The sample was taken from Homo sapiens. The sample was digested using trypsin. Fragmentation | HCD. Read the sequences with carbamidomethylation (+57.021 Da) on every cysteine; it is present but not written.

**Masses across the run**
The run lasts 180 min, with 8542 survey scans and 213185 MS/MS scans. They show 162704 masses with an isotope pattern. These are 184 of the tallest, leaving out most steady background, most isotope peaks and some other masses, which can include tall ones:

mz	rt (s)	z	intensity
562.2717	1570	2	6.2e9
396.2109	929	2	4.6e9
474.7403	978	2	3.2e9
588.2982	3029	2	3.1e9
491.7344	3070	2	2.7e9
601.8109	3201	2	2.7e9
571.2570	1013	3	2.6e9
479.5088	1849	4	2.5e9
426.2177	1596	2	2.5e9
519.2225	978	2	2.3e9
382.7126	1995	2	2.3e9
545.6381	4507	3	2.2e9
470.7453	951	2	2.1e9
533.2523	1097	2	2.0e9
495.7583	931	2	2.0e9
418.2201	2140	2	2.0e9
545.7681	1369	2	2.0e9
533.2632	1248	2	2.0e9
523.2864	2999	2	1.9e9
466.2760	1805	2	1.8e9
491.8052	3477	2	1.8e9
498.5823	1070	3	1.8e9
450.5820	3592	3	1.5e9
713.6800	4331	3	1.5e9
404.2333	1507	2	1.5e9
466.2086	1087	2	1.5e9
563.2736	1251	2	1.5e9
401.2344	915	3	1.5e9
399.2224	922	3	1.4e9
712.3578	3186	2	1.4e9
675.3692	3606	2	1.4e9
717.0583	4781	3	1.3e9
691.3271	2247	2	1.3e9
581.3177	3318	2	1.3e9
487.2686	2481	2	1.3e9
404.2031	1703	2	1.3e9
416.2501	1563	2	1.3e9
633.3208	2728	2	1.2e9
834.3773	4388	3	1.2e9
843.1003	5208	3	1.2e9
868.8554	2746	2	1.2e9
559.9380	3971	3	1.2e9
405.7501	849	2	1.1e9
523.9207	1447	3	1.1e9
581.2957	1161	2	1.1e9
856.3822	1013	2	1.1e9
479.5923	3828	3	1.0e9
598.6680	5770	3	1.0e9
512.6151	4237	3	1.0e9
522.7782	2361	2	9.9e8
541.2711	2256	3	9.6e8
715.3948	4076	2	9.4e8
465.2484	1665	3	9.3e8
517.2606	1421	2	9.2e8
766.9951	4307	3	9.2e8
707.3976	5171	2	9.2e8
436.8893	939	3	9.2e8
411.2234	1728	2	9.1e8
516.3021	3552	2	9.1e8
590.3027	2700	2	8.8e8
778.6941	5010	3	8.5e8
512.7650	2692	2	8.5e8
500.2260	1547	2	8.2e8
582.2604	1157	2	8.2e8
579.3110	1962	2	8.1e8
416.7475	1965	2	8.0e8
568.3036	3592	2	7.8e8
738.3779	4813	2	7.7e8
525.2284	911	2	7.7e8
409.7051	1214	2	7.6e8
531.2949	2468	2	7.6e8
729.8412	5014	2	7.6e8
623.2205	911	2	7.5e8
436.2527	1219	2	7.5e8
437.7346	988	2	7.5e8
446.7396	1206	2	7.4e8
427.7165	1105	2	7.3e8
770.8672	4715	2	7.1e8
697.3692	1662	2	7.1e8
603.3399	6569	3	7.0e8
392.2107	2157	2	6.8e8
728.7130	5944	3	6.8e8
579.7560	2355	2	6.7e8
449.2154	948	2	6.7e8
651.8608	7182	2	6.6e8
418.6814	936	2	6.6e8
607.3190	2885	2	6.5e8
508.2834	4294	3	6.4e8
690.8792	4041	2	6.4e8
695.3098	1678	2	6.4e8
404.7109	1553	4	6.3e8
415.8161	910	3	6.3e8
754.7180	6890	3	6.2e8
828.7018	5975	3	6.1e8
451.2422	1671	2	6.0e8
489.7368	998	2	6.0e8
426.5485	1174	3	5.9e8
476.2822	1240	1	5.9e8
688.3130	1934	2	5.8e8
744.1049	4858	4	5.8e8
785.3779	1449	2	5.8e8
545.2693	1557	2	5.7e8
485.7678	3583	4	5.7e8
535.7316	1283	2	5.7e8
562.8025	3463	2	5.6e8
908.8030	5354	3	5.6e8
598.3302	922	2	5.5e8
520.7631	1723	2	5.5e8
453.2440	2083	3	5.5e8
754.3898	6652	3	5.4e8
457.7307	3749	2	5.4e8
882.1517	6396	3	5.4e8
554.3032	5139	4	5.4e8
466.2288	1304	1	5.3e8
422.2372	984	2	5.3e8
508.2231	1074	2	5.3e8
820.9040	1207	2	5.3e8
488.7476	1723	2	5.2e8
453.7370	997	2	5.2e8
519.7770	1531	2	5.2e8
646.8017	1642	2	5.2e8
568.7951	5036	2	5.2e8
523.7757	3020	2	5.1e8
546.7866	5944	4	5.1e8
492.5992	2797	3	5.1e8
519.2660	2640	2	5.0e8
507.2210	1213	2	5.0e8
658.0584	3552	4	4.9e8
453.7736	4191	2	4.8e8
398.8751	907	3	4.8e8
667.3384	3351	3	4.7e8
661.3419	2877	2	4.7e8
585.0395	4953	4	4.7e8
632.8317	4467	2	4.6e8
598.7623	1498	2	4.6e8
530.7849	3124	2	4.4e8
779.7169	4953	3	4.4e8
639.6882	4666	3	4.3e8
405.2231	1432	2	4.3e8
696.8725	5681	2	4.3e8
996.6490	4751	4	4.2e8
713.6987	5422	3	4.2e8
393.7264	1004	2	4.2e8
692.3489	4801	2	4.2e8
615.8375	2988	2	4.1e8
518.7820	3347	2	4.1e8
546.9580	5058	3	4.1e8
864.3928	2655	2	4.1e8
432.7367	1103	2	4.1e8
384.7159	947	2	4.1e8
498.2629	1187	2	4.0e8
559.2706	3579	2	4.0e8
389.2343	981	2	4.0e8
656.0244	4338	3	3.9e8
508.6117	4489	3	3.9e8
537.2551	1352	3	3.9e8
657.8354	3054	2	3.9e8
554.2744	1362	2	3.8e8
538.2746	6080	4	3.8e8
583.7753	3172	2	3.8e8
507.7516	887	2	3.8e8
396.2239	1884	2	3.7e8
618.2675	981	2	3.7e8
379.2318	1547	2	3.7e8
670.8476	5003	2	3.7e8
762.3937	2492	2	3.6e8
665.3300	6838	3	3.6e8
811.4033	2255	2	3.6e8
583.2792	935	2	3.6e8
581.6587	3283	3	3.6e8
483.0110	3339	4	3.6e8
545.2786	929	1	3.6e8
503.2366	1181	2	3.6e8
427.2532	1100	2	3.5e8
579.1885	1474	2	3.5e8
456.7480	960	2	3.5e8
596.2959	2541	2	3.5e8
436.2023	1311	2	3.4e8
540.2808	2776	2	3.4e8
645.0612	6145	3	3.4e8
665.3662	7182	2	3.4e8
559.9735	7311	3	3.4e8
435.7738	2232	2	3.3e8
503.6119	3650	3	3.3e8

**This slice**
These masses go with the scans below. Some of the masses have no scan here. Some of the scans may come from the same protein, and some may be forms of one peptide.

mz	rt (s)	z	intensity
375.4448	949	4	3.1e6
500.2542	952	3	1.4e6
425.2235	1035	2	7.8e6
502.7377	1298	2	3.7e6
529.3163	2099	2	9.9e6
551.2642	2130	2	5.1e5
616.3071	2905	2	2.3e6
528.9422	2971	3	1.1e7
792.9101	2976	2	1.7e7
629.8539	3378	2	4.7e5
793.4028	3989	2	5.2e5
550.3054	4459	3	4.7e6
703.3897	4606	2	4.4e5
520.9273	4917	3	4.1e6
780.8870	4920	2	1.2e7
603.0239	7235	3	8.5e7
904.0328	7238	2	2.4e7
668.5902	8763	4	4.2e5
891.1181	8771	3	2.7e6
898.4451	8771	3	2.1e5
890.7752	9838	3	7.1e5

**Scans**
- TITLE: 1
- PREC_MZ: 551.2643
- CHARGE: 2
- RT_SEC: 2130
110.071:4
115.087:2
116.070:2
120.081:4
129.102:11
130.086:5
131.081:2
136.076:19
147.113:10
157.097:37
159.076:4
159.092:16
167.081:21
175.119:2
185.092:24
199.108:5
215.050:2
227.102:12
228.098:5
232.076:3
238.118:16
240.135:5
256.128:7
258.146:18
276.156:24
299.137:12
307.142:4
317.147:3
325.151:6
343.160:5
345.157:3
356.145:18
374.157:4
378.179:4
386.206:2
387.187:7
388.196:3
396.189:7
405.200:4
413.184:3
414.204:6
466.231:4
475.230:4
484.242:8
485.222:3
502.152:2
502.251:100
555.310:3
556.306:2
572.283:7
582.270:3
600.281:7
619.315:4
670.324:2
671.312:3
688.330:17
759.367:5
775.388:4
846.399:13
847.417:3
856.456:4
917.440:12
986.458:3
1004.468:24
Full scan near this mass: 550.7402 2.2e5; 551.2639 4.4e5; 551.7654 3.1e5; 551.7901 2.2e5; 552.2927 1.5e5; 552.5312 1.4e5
Candidate peptides:
  PSASAWPEEK	99%
Marked peaks:
129.102,y1-H2O+
130.086,y1-NH3+
131.081,int. SA-CO
147.113,y1+
157.097,a2+
159.076,int. SA
159.092,W immonium
167.081,b2-H2O+
185.092,b2+
199.108,int. PE-CO
227.102,int. PE
238.118,b3-H2O+
256.128,b3+
258.146,y2-H2O+
276.156,y2+
317.147,int. SASA
325.151,b4-H2O+
343.160,b4+
345.157,int. SAW
356.145,int. PEE
387.187,y3-H2O+
396.189,b5-H2O+
405.200,y3+
413.184,int. WPE
484.242,y4-H2O+
485.222,y4-NH3+
502.251,y4+
572.283,a6+
582.270,b6-H2O+
600.281,b6+
670.324,y5-H2O+
688.330,y5+
759.367,y6+
846.399,y7+
917.440,y8+
986.458,y9-H2O+
1004.468,y9+

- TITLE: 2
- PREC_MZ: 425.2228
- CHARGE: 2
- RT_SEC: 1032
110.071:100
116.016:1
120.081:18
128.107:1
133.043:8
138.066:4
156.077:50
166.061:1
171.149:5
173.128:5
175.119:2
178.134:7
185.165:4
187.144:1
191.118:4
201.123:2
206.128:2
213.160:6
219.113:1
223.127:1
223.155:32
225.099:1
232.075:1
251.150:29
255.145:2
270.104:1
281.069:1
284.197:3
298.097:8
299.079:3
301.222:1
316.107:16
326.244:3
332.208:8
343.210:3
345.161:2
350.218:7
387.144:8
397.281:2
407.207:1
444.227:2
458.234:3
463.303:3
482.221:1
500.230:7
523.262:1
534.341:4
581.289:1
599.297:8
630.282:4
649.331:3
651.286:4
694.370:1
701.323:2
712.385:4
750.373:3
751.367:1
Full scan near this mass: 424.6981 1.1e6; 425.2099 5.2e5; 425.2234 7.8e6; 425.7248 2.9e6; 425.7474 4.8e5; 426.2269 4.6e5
Candidate peptides:
  HLVLACH	99%
Marked peaks:
110.071,H immonium
133.043,C(cam) immonium
138.066,y1-H2O+
156.077,y1+
185.165,int. LV-CO
213.160,int. LV
223.155,a2+
232.075,int. AC
251.150,b2+
284.197,int. VLA
298.097,y2-H2O+
316.107,y2+
326.244,int. LVL
332.208,b3-H2O+
345.161,int. LAC
350.218,b3+
387.144,y3+
397.281,int. LVLA
444.227,int. VLAC
463.303,b4+
482.221,y4-H2O+
500.230,y4+
534.341,b5+
599.297,y5+
694.370,b6+
712.385,y6+

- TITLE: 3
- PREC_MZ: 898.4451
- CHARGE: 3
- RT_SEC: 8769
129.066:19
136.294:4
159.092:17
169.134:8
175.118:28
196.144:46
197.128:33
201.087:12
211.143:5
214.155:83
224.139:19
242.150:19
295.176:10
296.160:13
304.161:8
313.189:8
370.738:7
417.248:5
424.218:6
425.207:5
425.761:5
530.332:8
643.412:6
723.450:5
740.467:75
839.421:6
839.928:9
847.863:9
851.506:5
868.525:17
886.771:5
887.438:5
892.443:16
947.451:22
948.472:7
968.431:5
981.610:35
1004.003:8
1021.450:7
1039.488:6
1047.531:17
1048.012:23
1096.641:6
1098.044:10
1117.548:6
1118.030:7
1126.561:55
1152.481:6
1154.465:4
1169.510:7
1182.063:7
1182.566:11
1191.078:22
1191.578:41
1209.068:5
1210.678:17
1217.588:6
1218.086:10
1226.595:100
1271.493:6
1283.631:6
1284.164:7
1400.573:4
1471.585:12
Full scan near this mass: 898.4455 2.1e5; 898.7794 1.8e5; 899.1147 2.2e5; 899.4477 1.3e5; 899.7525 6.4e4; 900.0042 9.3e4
Candidate peptides:
  QIAEGTSISEMWQNDLQPLLIER, carrying a sodium ion in place of a proton (+21.982 Da) at an undetermined site	90%
Marked peaks:
159.092,W immonium
175.118,y1+
201.087,int. AE
211.143,int. PL
214.155,a2+
224.139,b2-H2O+
242.150,b2+
295.176,b3-H2O+
296.160,b3-NH3+
304.161,y2+
313.189,b3+
370.738,y6++
417.248,y3+
424.218,b4-H2O+
425.207,b4-NH3+
425.761,y7-H2O++
530.332,y4+
643.412,y5+
723.450,y6-NH3+
740.467,y6+
851.506,y7-NH3+
868.525,y7+
887.438,b9+
892.443,precursor-H2O+++
947.451,y15++
981.610,y8+
1004.003,y16++
1021.450,b10-NH3+
1047.531,y17++
1096.641,y9+
1098.044,y18++
1117.548,y19-H2O++
1118.030,y19-NH3++
1126.561,y19++
1152.481,b11-NH3+
1169.510,b11+
1182.063,y20-H2O++
1182.566,y20-NH3++
1191.078,y20++
1191.578,y20++ M+1
1210.678,y10+
1217.588,y21-H2O++
1218.086,y21-NH3++
1226.595,y21++

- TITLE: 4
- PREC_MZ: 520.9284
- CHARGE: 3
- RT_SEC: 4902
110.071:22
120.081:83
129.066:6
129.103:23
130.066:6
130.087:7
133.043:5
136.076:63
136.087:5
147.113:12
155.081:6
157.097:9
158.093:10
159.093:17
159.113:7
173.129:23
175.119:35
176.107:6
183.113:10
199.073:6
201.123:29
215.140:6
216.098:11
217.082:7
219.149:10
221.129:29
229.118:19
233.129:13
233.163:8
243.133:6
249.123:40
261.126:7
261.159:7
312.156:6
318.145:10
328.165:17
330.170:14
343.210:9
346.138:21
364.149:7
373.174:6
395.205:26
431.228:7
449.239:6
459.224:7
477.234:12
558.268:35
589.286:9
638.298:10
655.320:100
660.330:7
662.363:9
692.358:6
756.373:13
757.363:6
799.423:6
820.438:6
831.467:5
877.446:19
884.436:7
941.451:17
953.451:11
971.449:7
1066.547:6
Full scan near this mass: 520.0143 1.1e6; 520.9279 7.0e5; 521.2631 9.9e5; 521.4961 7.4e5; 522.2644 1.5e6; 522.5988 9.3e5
Candidate peptides:
  IDTFLSQTPYGYR	99%
Marked peaks:
120.081,F immonium
136.076,Y immonium
158.093,y1-NH3+
175.119,y1+
199.073,int. DT-H2O
201.123,a2+
216.098,int. SQ
217.082,int. DT
221.129,int. TF-CO
229.118,b2+
233.129,int. PY-CO
233.163,int. FL-CO
249.123,int. TF
261.126,int. PY
261.159,int. FL
312.156,b3-H2O+
318.145,int. PYG
328.165,y5++
330.170,b3+
346.138,int. DTF-H2O
364.149,int. DTF
395.205,y3+
449.239,a4+
459.224,b4-H2O+
477.234,b4+
558.268,y4+
638.298,y5-NH3+
655.320,y5+
756.373,y6+
884.436,y7+
953.451,y8-H2O+
971.449,y8+
1066.547,y9-H2O+

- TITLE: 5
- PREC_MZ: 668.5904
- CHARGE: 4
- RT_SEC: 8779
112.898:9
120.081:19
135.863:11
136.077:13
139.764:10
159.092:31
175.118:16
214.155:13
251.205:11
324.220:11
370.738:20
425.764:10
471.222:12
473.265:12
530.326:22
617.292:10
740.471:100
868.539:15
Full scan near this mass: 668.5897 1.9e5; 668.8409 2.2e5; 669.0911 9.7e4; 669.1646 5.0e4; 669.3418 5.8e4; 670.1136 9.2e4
Compared with scan 3, the neutral mass is about 21.98 Da lighter. Recurring here: scan 3's y1+, y4+, y6+, y6++ and y7+.
Candidate peptides:
  QIAEGTSISEMWQNDLQPLLIER	60%
Marked peaks:
159.092,W immonium
175.118,y1+
214.155,a2+
370.738,y6++
425.764,y7-H2O++
471.222,int. QNDL
530.326,y4+
740.471,y6+
868.539,y7+

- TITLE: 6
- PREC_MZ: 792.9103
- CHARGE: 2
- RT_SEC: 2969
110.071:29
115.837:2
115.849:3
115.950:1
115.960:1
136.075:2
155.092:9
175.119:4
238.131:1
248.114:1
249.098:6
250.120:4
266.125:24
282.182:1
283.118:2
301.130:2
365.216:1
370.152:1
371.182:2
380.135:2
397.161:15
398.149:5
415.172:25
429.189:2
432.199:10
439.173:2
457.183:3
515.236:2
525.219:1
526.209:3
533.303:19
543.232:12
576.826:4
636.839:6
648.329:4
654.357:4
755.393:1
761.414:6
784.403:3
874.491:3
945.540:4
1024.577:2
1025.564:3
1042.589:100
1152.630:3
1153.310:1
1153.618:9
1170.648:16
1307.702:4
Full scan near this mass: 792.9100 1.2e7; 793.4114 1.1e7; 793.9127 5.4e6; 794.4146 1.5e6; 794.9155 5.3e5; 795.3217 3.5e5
Candidate peptides:
  NYHQPAILN[+0.9840]SSALR	99%
Marked peaks:
110.071,H immonium
136.075,Y immonium
175.119,y1+
238.131,int. HQ-CO
250.120,a2+
266.125,int. HQ
282.182,int. PAI
301.130,int. YH
397.161,b3-H2O+
398.149,b3-NH3+
415.172,b3+
429.189,int. YHQ
515.236,a4+
525.219,b4-H2O+
526.209,b4-NH3+
533.303,y5+
543.232,b4+
576.826,y11-H2O++
648.329,y6+
654.357,y12++
761.414,y7+
784.403,precursor-NH3++
874.491,y8+
945.540,y9+
1024.577,y10-H2O+
1025.564,y10-NH3+
1042.589,y10+
1152.630,y11-H2O+
1153.618,y11-NH3+
1170.648,y11+
1307.702,y12+

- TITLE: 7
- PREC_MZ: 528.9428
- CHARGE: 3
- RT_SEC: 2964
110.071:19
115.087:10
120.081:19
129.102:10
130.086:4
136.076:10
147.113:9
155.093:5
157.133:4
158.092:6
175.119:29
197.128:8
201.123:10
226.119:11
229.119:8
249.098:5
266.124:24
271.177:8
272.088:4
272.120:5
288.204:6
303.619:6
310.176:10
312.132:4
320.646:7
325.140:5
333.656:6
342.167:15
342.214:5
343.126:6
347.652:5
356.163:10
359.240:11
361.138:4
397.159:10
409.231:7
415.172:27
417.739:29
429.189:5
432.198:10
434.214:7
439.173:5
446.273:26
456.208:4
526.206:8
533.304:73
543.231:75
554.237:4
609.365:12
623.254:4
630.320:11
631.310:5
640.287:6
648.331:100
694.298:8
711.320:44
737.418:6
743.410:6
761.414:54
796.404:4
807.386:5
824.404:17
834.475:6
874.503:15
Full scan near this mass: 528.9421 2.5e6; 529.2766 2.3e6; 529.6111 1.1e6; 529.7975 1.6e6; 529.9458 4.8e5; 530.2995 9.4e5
Same neutral mass as scan 6, in a different charge state and at about the same time. The peaks in common include scan 6's b3+, b4+, y1+, y5+, y6+, y7+ and y8+.
Candidate peptides:
  NYHQPAILN[+0.9840]SSALR	99%
Marked peaks:
110.071,H immonium
136.076,Y immonium
158.092,y1-NH3+
175.119,y1+
201.123,int. LN[+0.9840]-CO
226.119,int. QP
229.119,int. LN[+0.9840]
266.124,int. HQ
271.177,y2-NH3+
272.120,b4++
288.204,y2+
312.132,b5-NH3++
320.646,b5++
342.214,y3-NH3+
347.652,b6-NH3++
356.163,b6++
359.240,y3+
361.138,int. N[+0.9840]SSA
397.159,b3-H2O+
415.172,b3+
429.189,int. YHQ
434.214,int. HQPA
446.273,y4+
526.206,b4-NH3+
533.304,y5+
543.231,b4+
623.254,b5-NH3+
630.320,y6-H2O+
631.310,y6-NH3+
640.287,b5+
648.331,y6+
694.298,b6-NH3+
711.320,b6+
743.410,y7-H2O+
761.414,y7+
824.404,b7+
874.503,y8+

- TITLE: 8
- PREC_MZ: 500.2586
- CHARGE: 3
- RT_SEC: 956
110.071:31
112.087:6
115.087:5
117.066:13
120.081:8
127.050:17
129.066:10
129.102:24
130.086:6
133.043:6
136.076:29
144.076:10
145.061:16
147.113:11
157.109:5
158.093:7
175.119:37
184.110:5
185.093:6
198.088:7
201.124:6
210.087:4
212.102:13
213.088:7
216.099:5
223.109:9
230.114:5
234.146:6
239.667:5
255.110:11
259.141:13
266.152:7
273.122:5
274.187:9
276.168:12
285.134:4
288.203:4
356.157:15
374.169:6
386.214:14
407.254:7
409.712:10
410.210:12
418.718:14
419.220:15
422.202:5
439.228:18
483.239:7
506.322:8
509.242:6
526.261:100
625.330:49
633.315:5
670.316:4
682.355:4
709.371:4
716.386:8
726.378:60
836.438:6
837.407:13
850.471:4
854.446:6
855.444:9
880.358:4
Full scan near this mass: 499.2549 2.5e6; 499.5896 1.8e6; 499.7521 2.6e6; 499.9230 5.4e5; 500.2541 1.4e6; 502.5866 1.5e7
Candidate peptides:
  RHLVLACHYDSK	90%
Marked peaks:
110.071,H immonium
112.087,R-NH3 immonium
129.102,y1-H2O+
130.086,y1-NH3+
133.043,C(cam) immonium
136.076,Y immonium
147.113,y1+
234.146,y2+
407.254,b3+
506.322,b4+
633.315,b10++
850.471,b7+
880.358,y7+

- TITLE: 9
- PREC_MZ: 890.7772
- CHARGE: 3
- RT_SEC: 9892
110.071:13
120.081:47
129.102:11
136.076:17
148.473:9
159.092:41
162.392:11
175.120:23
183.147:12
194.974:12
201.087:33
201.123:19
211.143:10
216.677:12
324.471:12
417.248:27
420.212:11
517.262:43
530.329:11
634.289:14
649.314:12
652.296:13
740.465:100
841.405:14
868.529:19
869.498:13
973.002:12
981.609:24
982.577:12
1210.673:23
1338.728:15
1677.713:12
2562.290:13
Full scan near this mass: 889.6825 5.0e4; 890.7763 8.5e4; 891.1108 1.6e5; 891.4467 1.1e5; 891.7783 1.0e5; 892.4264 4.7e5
Relative to scan 3, the neutral mass is about 23.00 Da lighter. Recurring here: that scan's y1+, y3+, y4+, y6+, y7+, y8+ and y10+.
Candidate peptides:
  [-17.0265]-QIAEGTSISEM[+15.9949]WQNDLQPLLIER	90%
Marked peaks:
159.092,W immonium
175.120,y1+
183.147,int. PL-CO
201.087,int. AE
201.123,int. SI
211.143,int. PL
417.248,y3+
530.329,y4+
652.296,b7-H2O+
740.465,y6+
868.529,y7+
981.609,y8+
1210.673,y10+
1338.728,y11+

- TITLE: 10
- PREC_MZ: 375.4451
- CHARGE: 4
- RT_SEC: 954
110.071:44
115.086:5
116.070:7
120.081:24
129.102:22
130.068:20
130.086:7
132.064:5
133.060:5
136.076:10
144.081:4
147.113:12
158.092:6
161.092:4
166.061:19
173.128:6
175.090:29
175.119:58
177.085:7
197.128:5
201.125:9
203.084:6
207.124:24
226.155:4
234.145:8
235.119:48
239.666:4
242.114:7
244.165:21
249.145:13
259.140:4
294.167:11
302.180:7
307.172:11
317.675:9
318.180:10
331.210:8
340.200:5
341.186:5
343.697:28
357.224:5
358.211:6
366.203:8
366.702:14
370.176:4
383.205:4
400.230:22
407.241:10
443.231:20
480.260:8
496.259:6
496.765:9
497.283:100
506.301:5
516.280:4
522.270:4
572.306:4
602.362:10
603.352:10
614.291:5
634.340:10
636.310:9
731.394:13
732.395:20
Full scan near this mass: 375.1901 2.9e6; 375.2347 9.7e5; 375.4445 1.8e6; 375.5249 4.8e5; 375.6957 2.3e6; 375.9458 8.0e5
Candidate peptides:
  RHLVLACHYDSK	90%
Marked peaks:
110.071,H immonium
129.102,y1-H2O+
130.086,y1-NH3+
136.076,Y immonium
147.113,y1+
175.090,y3++
234.145,y2+
294.167,b2+

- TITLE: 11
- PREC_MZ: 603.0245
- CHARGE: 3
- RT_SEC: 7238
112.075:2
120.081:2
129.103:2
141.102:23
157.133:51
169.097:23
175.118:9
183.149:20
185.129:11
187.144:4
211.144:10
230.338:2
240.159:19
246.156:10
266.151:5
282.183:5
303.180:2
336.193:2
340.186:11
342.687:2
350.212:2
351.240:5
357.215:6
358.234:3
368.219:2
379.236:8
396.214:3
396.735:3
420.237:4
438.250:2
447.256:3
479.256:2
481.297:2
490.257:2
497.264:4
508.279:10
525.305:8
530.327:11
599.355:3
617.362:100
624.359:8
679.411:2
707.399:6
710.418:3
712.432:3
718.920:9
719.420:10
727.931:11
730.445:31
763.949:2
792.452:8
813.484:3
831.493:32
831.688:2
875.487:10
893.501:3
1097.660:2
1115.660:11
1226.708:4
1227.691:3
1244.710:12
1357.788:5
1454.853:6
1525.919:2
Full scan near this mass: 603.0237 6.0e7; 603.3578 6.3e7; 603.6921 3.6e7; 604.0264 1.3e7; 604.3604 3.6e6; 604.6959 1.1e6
Candidate peptides:
  APALPLLCRGLAVEAKK	90%
Marked peaks:
129.103,y1-H2O+
141.102,a2+
169.097,b2+
282.183,int. PAL
379.236,int. PALP
525.305,b10++
617.362,b12++
679.411,y12++
718.920,y13-H2O++
719.420,y13-NH3++
727.931,y13++
1226.708,y11-H2O+
1227.691,y11-NH3+
1244.710,y11+
1357.788,y12+
1454.853,y13+

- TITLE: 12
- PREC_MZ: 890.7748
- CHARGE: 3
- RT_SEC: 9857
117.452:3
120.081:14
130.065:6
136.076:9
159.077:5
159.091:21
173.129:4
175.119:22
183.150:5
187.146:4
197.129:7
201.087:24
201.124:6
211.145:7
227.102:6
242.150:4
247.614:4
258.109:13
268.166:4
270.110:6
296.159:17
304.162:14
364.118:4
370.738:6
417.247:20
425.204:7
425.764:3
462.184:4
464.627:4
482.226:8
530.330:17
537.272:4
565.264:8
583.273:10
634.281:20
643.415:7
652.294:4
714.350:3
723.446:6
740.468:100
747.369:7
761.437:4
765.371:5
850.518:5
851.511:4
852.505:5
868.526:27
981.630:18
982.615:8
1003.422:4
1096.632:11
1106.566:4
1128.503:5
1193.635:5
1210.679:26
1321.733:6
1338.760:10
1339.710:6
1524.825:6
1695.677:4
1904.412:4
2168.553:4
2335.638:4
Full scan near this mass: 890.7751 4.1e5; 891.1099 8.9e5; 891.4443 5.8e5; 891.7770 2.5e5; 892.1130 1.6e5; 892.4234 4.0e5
Same precursor as scan 9. The peaks in common include scan 9's y1+, y3+, y4+, y6+, y7+ and y10+.
Candidate peptides:
  [-17.0265]-QIAEGTSISEM[+15.9949]WQNDLQPLLIER	99%
Marked peaks:
159.077,int. GT
159.091,W immonium
173.129,int. SI-CO
175.119,y1+
183.150,int. PL-CO
197.129,a2+
201.087,int. AE
201.124,int. SI
211.145,int. PL
242.150,int. LQ
258.109,int. AEG
268.166,a3+
296.159,b3+
304.162,y2+
364.118,int. SEM[+15.9949]
370.738,y6++
417.247,y3+
425.204,b4+
425.764,y7-H2O++
462.184,int. M[+15.9949]WQ
482.226,b5+
530.330,y4+
565.264,b6-H2O+
583.273,b6+
643.415,y5+
652.294,b7-H2O+
723.446,y6-NH3+
740.468,y6+
765.371,b8-H2O+
850.518,y7-H2O+
868.526,y7+
1096.632,y9+
1210.679,y10+
1524.825,y12+

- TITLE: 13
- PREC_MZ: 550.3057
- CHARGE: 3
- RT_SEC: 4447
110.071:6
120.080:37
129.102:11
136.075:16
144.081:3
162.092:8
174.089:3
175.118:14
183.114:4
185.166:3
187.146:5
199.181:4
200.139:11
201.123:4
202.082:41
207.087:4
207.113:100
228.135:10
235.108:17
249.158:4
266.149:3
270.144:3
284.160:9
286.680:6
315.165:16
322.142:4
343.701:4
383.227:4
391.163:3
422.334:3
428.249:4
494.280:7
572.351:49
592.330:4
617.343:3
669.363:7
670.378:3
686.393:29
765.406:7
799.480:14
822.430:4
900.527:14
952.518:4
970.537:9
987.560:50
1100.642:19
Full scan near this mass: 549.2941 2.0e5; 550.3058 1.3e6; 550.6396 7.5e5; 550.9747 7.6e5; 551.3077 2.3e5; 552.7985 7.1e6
Candidate peptides:
  SFSNIISTLNPTAKR	99%
Marked peaks:
120.080,F immonium
174.089,int. SN-CO
175.118,y1+
183.114,int. IS-H2O
200.139,int. AK
201.123,int. IS
202.082,int. SN
207.113,a2+
228.135,int. NI
235.108,b2+
270.144,int. PTA
286.680,y5++
315.165,int. SNI
322.142,b3+
343.701,y6++
428.249,int. SNII
494.280,y9++
572.351,y5+
669.363,y6-NH3+
686.393,y6+
799.480,y7+
900.527,y8+
970.537,y9-NH3+
987.560,y9+
1100.642,y10+

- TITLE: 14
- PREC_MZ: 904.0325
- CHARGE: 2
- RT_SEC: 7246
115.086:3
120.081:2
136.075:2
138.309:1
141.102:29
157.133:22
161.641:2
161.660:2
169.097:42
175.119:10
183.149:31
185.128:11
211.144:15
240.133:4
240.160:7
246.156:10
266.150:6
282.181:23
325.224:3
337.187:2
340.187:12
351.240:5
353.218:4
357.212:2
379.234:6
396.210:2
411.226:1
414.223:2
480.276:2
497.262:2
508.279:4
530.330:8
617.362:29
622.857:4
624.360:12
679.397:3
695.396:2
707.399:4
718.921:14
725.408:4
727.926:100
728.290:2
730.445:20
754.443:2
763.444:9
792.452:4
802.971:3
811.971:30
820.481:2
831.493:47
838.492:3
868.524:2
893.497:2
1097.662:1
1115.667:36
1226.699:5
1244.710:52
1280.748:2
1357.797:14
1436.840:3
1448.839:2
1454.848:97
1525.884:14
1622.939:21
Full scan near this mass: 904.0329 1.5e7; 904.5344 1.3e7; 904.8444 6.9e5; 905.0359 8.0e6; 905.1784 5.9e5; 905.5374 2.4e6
Same neutral mass as scan 11, at another charge and at about the same time. The peaks in common include scan 11's b2+, b12++, y11+, y12+, y12++, y13+ and y13++.
Candidate peptides:
  APALPLLCRGLAVEAKK	90%
Marked peaks:
141.102,a2+
157.133,int. AL-CO
169.097,b2+
183.149,int. LP-CO
185.128,int. AL
211.144,int. LP
240.133,b3+
282.181,int. PAL
325.224,a4+
353.218,b4+
379.234,int. PALP
617.362,b12++
622.857,y11++
679.397,y12++
718.921,y13-H2O++
727.926,y13++
868.524,y16++
1226.699,y11-H2O+
1244.710,y11+
1357.797,y12+
1436.840,y13-H2O+
1454.848,y13+

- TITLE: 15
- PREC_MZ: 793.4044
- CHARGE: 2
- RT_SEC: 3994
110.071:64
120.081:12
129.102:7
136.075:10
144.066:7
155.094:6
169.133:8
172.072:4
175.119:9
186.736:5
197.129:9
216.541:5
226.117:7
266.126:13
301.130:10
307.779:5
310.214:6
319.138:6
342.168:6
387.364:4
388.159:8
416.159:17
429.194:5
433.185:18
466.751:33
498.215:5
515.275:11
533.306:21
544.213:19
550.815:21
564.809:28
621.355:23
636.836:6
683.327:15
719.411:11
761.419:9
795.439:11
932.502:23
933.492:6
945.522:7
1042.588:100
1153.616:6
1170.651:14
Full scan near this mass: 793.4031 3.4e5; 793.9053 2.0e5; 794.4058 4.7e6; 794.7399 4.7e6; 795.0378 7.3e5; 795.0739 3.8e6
Against scan 7, the neutral mass is about 0.99 Da heavier. Recurring here: scan 7's y1+, y5+ and y7+. Shifted by that mass: that scan's b3+ to 416.159, b4+ to 544.213.
Candidate peptides:
  N[+0.9840]YHQPAILN[+0.9840]SSALR	70%
Marked peaks:
110.071,H immonium
136.075,Y immonium
175.119,y1+
226.117,int. QP
266.126,int. HQ
301.130,int. YH
388.159,a3+
416.159,b3+
533.306,y5+
544.213,b4+
761.419,y7+
945.522,y9+
1042.588,y10+
1153.616,y11-NH3+
1170.651,y11+

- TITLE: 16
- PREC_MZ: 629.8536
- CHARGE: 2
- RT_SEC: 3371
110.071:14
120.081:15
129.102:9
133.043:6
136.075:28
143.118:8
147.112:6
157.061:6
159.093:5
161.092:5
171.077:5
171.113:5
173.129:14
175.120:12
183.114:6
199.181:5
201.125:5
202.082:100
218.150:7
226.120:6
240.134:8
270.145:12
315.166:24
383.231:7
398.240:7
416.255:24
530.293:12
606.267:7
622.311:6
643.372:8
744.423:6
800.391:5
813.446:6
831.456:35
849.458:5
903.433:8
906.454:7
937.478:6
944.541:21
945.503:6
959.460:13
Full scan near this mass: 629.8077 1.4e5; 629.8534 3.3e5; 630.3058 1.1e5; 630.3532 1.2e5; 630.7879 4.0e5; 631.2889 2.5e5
Candidate peptides:
  SNIISTLNPTAK	99%
Marked peaks:
129.102,y1-H2O+
147.112,y1+
201.125,y2-NH3+
202.082,b2+
218.150,y2+
270.145,int. PTA
315.166,b3+
398.240,y4-H2O+
530.293,y5+
643.372,y6+
744.423,y7+
813.446,y8-H2O+
831.456,y8+
944.541,y9+

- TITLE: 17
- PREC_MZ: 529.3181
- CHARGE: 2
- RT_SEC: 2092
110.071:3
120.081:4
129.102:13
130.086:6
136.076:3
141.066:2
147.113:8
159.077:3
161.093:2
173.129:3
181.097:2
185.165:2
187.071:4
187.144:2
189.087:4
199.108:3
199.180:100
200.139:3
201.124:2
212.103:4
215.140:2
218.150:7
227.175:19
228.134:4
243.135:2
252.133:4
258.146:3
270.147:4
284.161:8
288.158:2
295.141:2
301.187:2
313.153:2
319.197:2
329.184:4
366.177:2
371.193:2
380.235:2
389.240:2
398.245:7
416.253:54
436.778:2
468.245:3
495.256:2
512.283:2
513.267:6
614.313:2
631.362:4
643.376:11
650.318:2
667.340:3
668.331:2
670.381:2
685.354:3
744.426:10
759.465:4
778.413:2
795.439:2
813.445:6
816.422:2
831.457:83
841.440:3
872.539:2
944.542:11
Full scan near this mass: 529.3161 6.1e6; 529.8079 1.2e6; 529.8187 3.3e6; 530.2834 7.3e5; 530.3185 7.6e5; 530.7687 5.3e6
Against scan 16, this peptide measures about 201.07 Da lighter. The peaks in common include scan 16's y1+, y2+, y6+, y7+, y8+ and y9+.
Candidate peptides:
  IISTLNPTAK	99%
Marked peaks:
129.102,y1-H2O+
130.086,y1-NH3+
147.113,y1+
161.093,int. ST-CO
181.097,int. PT-H2O
187.144,int. TL-CO
189.087,int. ST
199.108,int. PT
199.180,a2+
200.139,y2-H2O+
201.124,y2-NH3+
212.103,int. NP
215.140,int. TL
218.150,y2+
227.175,b2+
228.134,int. LN
252.133,int. PTA-H2O
270.147,int. PTA
295.141,int. NPT-H2O
301.187,y3-H2O+
313.153,int. NPT
319.197,y3+
329.184,int. TLN
416.253,y4+
512.283,y5-H2O+
513.267,y5-NH3+
643.376,y6+
744.426,y7+
813.445,y8-H2O+
831.457,y8+
944.542,y9+

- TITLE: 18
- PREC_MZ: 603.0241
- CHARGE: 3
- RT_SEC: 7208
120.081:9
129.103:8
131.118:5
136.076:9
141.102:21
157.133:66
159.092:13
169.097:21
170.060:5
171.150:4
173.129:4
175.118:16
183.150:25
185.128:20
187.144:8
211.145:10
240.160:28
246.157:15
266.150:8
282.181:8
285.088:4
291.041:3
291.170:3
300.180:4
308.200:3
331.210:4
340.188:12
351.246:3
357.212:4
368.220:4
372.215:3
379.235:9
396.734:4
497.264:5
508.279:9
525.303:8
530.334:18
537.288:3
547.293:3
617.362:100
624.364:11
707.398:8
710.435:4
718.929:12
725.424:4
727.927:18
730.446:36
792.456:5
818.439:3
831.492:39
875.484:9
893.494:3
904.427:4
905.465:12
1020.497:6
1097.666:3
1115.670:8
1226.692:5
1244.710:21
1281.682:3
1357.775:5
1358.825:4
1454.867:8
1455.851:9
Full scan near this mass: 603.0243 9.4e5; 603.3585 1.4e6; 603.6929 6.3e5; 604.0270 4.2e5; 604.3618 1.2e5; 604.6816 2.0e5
The same neutral mass as scan 14, at another charge. Recurring here: scan 14's b2+, b12++, y11+, y12+, y13+ and y13++.
Candidate peptides:
  APALPLLCRGLAVEAKK	90%
Marked peaks:
129.103,y1-H2O+
141.102,a2+
169.097,b2+
282.181,int. PAL
379.235,int. PALP
525.303,b10++
617.362,b12++
718.929,y13-H2O++
727.927,y13++
1226.692,y11-H2O+
1244.710,y11+
1357.775,y12+
1454.867,y13+

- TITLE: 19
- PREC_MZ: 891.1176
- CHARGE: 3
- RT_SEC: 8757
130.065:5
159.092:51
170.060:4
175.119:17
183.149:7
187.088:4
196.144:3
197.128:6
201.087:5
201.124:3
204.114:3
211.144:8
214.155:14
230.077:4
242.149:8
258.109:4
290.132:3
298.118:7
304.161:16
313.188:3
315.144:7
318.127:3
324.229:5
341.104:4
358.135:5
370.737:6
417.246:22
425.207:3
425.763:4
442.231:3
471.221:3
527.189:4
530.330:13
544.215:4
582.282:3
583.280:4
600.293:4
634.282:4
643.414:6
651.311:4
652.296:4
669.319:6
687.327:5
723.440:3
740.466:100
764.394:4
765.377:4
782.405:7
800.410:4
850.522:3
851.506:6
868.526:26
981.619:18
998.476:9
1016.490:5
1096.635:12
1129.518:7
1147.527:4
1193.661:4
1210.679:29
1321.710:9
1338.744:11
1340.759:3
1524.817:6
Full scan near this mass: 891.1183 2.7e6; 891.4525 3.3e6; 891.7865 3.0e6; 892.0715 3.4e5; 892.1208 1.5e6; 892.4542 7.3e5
Compared with scan 3, the neutral mass is about 21.98 Da lighter. The peaks in common include that scan's y4+, y5+, y6+, y6++, y7+, y8+, y9+ and y10+. Shifted by that mass: scan 3's b11+ to 1147.527.
Candidate peptides:
  QIAEGTSISEMWQNDLQPLLIER	99%
Marked peaks:
159.092,W immonium
175.119,y1+
183.149,int. PL-CO
201.087,int. AE
201.124,int. SI
211.144,int. PL
214.155,a2+
230.077,int. ND
242.149,b2+
258.109,int. AEG
290.132,int. MW-CO
304.161,y2+
313.188,b3+
315.144,int. WQ
318.127,int. MW
324.229,int. PLL
358.135,int. QND
370.737,y6++
417.246,y3+
425.207,b4-NH3+
425.763,y7-H2O++
442.231,b4+
471.221,int. QNDL
530.330,y4+
544.215,int. WQND
582.282,b6-H2O+
600.293,b6+
643.414,y5+
669.319,b7-H2O+
687.327,b7+
723.440,y6-NH3+
740.466,y6+
782.405,b8-H2O+
800.410,b8+
850.522,y7-H2O+
851.506,y7-NH3+
868.526,y7+
981.619,y8+
998.476,b10-H2O+
1016.490,b10+
1096.635,y9+
1129.518,b11-H2O+
1147.527,b11+
1193.661,y10-NH3+
1210.679,y10+
1321.710,y11-NH3+
1338.744,y11+
1524.817,y12+

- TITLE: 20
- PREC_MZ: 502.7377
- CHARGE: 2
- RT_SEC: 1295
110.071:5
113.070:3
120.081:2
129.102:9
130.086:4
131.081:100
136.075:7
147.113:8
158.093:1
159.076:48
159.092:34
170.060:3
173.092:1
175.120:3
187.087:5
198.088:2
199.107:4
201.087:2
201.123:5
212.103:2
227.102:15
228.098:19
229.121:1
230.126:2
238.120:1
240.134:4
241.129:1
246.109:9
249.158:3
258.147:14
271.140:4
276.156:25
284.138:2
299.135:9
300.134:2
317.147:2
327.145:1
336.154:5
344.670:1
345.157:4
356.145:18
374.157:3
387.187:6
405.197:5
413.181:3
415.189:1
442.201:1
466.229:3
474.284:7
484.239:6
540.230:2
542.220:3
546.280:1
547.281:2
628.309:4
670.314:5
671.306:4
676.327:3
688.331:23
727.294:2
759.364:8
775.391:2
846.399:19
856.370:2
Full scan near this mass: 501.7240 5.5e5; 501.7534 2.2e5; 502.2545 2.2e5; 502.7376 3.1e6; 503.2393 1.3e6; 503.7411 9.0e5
Against scan 1, this peptide measures about 97.05 Da lighter. Recurring here: scan 1's y1+, y2+, y3+, y5+, y6+ and y7+. Moved by the same mass: that scan's b3+ to 159.076 (b2+ here), b4+ to 246.109 (b3+ here).
Candidate peptides:
  SASAWPEEK	99%
Marked peaks:
129.102,y1-H2O+
130.086,y1-NH3+
131.081,a2+
147.113,y1+
159.076,b2+
159.092,W immonium
199.107,int. PE-CO
227.102,int. PE
228.098,b3-H2O+
246.109,b3+
258.147,y2-H2O+
276.156,y2+
284.138,int. WP
299.135,b4-H2O+
317.147,b4+
327.145,int. SAW-H2O
336.154,y5-NH3++
344.670,y5++
345.157,int. SAW
356.145,int. PEE
387.187,y3-H2O+
405.197,y3+
413.181,int. WPE
415.189,y7-NH3++
484.239,y4-H2O+
670.314,y5-H2O+
671.306,y5-NH3+
688.331,y5+
759.364,y6+
846.399,y7+

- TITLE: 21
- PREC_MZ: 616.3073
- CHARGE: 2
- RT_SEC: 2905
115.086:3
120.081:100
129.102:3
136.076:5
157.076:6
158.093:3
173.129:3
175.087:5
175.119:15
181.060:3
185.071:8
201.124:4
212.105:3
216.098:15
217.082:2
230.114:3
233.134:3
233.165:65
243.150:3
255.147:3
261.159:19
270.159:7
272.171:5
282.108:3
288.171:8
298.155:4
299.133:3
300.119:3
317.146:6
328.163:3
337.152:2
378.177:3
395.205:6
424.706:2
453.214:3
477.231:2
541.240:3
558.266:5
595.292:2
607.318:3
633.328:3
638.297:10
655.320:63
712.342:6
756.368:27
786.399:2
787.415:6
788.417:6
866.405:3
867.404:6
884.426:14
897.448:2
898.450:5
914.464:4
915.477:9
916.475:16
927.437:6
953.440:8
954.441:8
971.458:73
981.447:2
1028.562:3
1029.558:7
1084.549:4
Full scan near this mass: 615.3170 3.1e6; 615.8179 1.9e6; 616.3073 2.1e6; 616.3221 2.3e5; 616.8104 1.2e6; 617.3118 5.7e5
Relative to scan 4, this peptide measures about 329.16 Da lighter. The peaks in common include scan 4's y1+, y3+, y4+, y5+, y5++, y6+, y7+ and y8+.
Candidate peptides:
  FLSQTPYGYR	99%
Marked peaks:
120.081,F immonium
136.076,Y immonium
158.093,y1-NH3+
173.129,int. LS-CO
175.119,y1+
201.124,int. LS
212.105,int. QT-H2O
216.098,int. SQ
230.114,int. QT
233.165,a2+
243.150,b2-H2O+
261.159,b2+
299.133,int. SQT-H2O
317.146,int. SQT
328.163,y5++
378.177,y3-NH3+
395.205,y3+
477.231,y8-H2O++
541.240,y4-NH3+
558.266,y4+
638.297,y5-NH3+
655.320,y5+
756.368,y6+
867.404,y7-NH3+
884.426,y7+
953.440,y8-H2O+
954.441,y8-H2O+ M+1
971.458,y8+
1084.549,y9+

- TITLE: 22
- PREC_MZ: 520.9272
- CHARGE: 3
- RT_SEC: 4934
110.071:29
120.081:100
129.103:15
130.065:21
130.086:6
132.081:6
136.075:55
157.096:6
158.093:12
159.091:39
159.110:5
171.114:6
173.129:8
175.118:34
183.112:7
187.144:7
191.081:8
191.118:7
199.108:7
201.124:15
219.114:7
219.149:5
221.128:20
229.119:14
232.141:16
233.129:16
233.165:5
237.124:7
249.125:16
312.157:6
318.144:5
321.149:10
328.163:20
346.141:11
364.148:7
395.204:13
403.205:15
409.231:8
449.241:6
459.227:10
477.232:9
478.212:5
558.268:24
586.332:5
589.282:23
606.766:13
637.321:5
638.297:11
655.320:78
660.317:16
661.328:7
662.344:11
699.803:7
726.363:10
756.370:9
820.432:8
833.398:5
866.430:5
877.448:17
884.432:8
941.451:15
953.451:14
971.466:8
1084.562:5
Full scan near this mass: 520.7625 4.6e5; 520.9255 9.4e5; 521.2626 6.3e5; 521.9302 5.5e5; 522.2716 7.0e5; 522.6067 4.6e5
The same precursor as scan 4. The peaks in common include scan 4's y1+, y3+, y4+, y5+, y5++, y6+, y7+ and y8+.
Candidate peptides:
  IDTFLSQTPYGYR	99%
Marked peaks:
120.081,F immonium
136.075,Y immonium
158.093,y1-NH3+
171.114,int. TP-CO
175.118,y1+
199.108,int. TP
201.124,a2+
221.128,int. TF-CO
229.119,b2+
249.125,int. TF
312.157,b3-H2O+
318.144,int. PYG
321.149,y2-NH3+
328.163,y5++
346.141,int. DTF-H2O
364.148,int. DTF
395.204,y3+
449.241,a4+
459.227,b4-H2O+
477.232,b4+
558.268,y4+
638.297,y5-NH3+
655.320,y5+
756.370,y6+
866.430,y7-H2O+
884.432,y7+
953.451,y8-H2O+
971.466,y8+
1084.562,y9+

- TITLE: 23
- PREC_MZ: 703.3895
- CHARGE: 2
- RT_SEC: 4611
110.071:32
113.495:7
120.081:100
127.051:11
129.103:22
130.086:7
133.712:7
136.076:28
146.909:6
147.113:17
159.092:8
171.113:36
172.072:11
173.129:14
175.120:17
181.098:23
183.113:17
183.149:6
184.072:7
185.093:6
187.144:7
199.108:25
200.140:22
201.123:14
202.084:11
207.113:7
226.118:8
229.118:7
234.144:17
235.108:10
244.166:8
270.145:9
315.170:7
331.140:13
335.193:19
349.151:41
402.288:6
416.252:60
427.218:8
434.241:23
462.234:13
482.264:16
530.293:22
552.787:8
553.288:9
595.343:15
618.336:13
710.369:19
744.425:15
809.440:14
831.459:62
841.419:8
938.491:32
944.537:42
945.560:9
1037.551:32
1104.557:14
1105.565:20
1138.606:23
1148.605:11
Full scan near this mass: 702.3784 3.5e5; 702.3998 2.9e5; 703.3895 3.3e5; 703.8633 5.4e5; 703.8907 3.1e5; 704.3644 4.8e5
Relative to scan 16, this peptide measures about 147.07 Da heavier. The peaks in common include scan 16's y1+, y5+, y7+, y8+ and y9+. Shifted by that mass: scan 16's b2+ to 349.151 (b3+ here), b3+ to 462.234 (b4+ here).
Candidate peptides:
  FSNIISTLNPTAK	99%
Marked peaks:
120.081,F immonium
129.103,y1-H2O+
130.086,y1-NH3+
147.113,y1+
200.140,y2-H2O+
201.123,y2-NH3+
207.113,a2+
235.108,b2+
270.145,int. PTA
331.140,b3-H2O+
349.151,b3+
416.252,y4+
434.241,a4+
462.234,b4+
530.293,y5+
744.425,y7+
831.459,y8+
944.537,y9+

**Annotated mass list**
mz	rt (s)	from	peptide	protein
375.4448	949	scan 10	RHLVLACHYDSK	QPCT
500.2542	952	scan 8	RHLVLACHYDSK	QPCT
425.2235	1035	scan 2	HLVLACH	QPCT
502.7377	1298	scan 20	SASAWPEEK	QPCT
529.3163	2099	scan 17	IISTLNPTAK	QPCT
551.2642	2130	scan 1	PSASAWPEEK	QPCT
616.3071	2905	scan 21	FLSQTPYGYR	QPCT
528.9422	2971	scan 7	NYHQPAILN[+0.9840]SSALR	QPCT
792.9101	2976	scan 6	NYHQPAILN[+0.9840]SSALR	QPCT
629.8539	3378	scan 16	SNIISTLNPTAK	QPCT
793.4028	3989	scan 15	N[+0.9840]YHQPAILN[+0.9840]SSALR (uncertain)	QPCT, if the peptide is right
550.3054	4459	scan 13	SFSNIISTLNPTAKR	QPCT
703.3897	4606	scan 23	FSNIISTLNPTAK	QPCT
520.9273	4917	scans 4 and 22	IDTFLSQTPYGYR	QPCT
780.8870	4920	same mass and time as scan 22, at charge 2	IDTFLSQTPYGYR	QPCT
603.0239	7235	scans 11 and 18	APALPLLCRGLAVEAKK	TUFM
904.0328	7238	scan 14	APALPLLCRGLAVEAKK	TUFM
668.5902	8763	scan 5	QIAEGTSISEMWQNDLQPLLIER (uncertain)	QPCT, if the peptide is right
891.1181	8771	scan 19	QIAEGTSISEMWQNDLQPLLIER	QPCT
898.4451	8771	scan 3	QIAEGTSISEMWQNDLQPLLIER + a sodium ion in place of a proton (+21.982 Da) (site open)	QPCT
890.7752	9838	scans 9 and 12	[-17.0265]-QIAEGTSISEM[+15.9949]WQNDLQPLLIER	QPCT

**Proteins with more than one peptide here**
- Scans 1, 2, 3, 4, 6, 7, 8, 9, 10, 12, 13, 16, 17, 19, 20, 21, 22 and 23: 12 peptides of Glutaminyl-peptide cyclotransferase (QPCT, Q16769). These scans cover residues 31-77 and 106-144 of its 361 residues. Scans 5 and 15 may belong here too.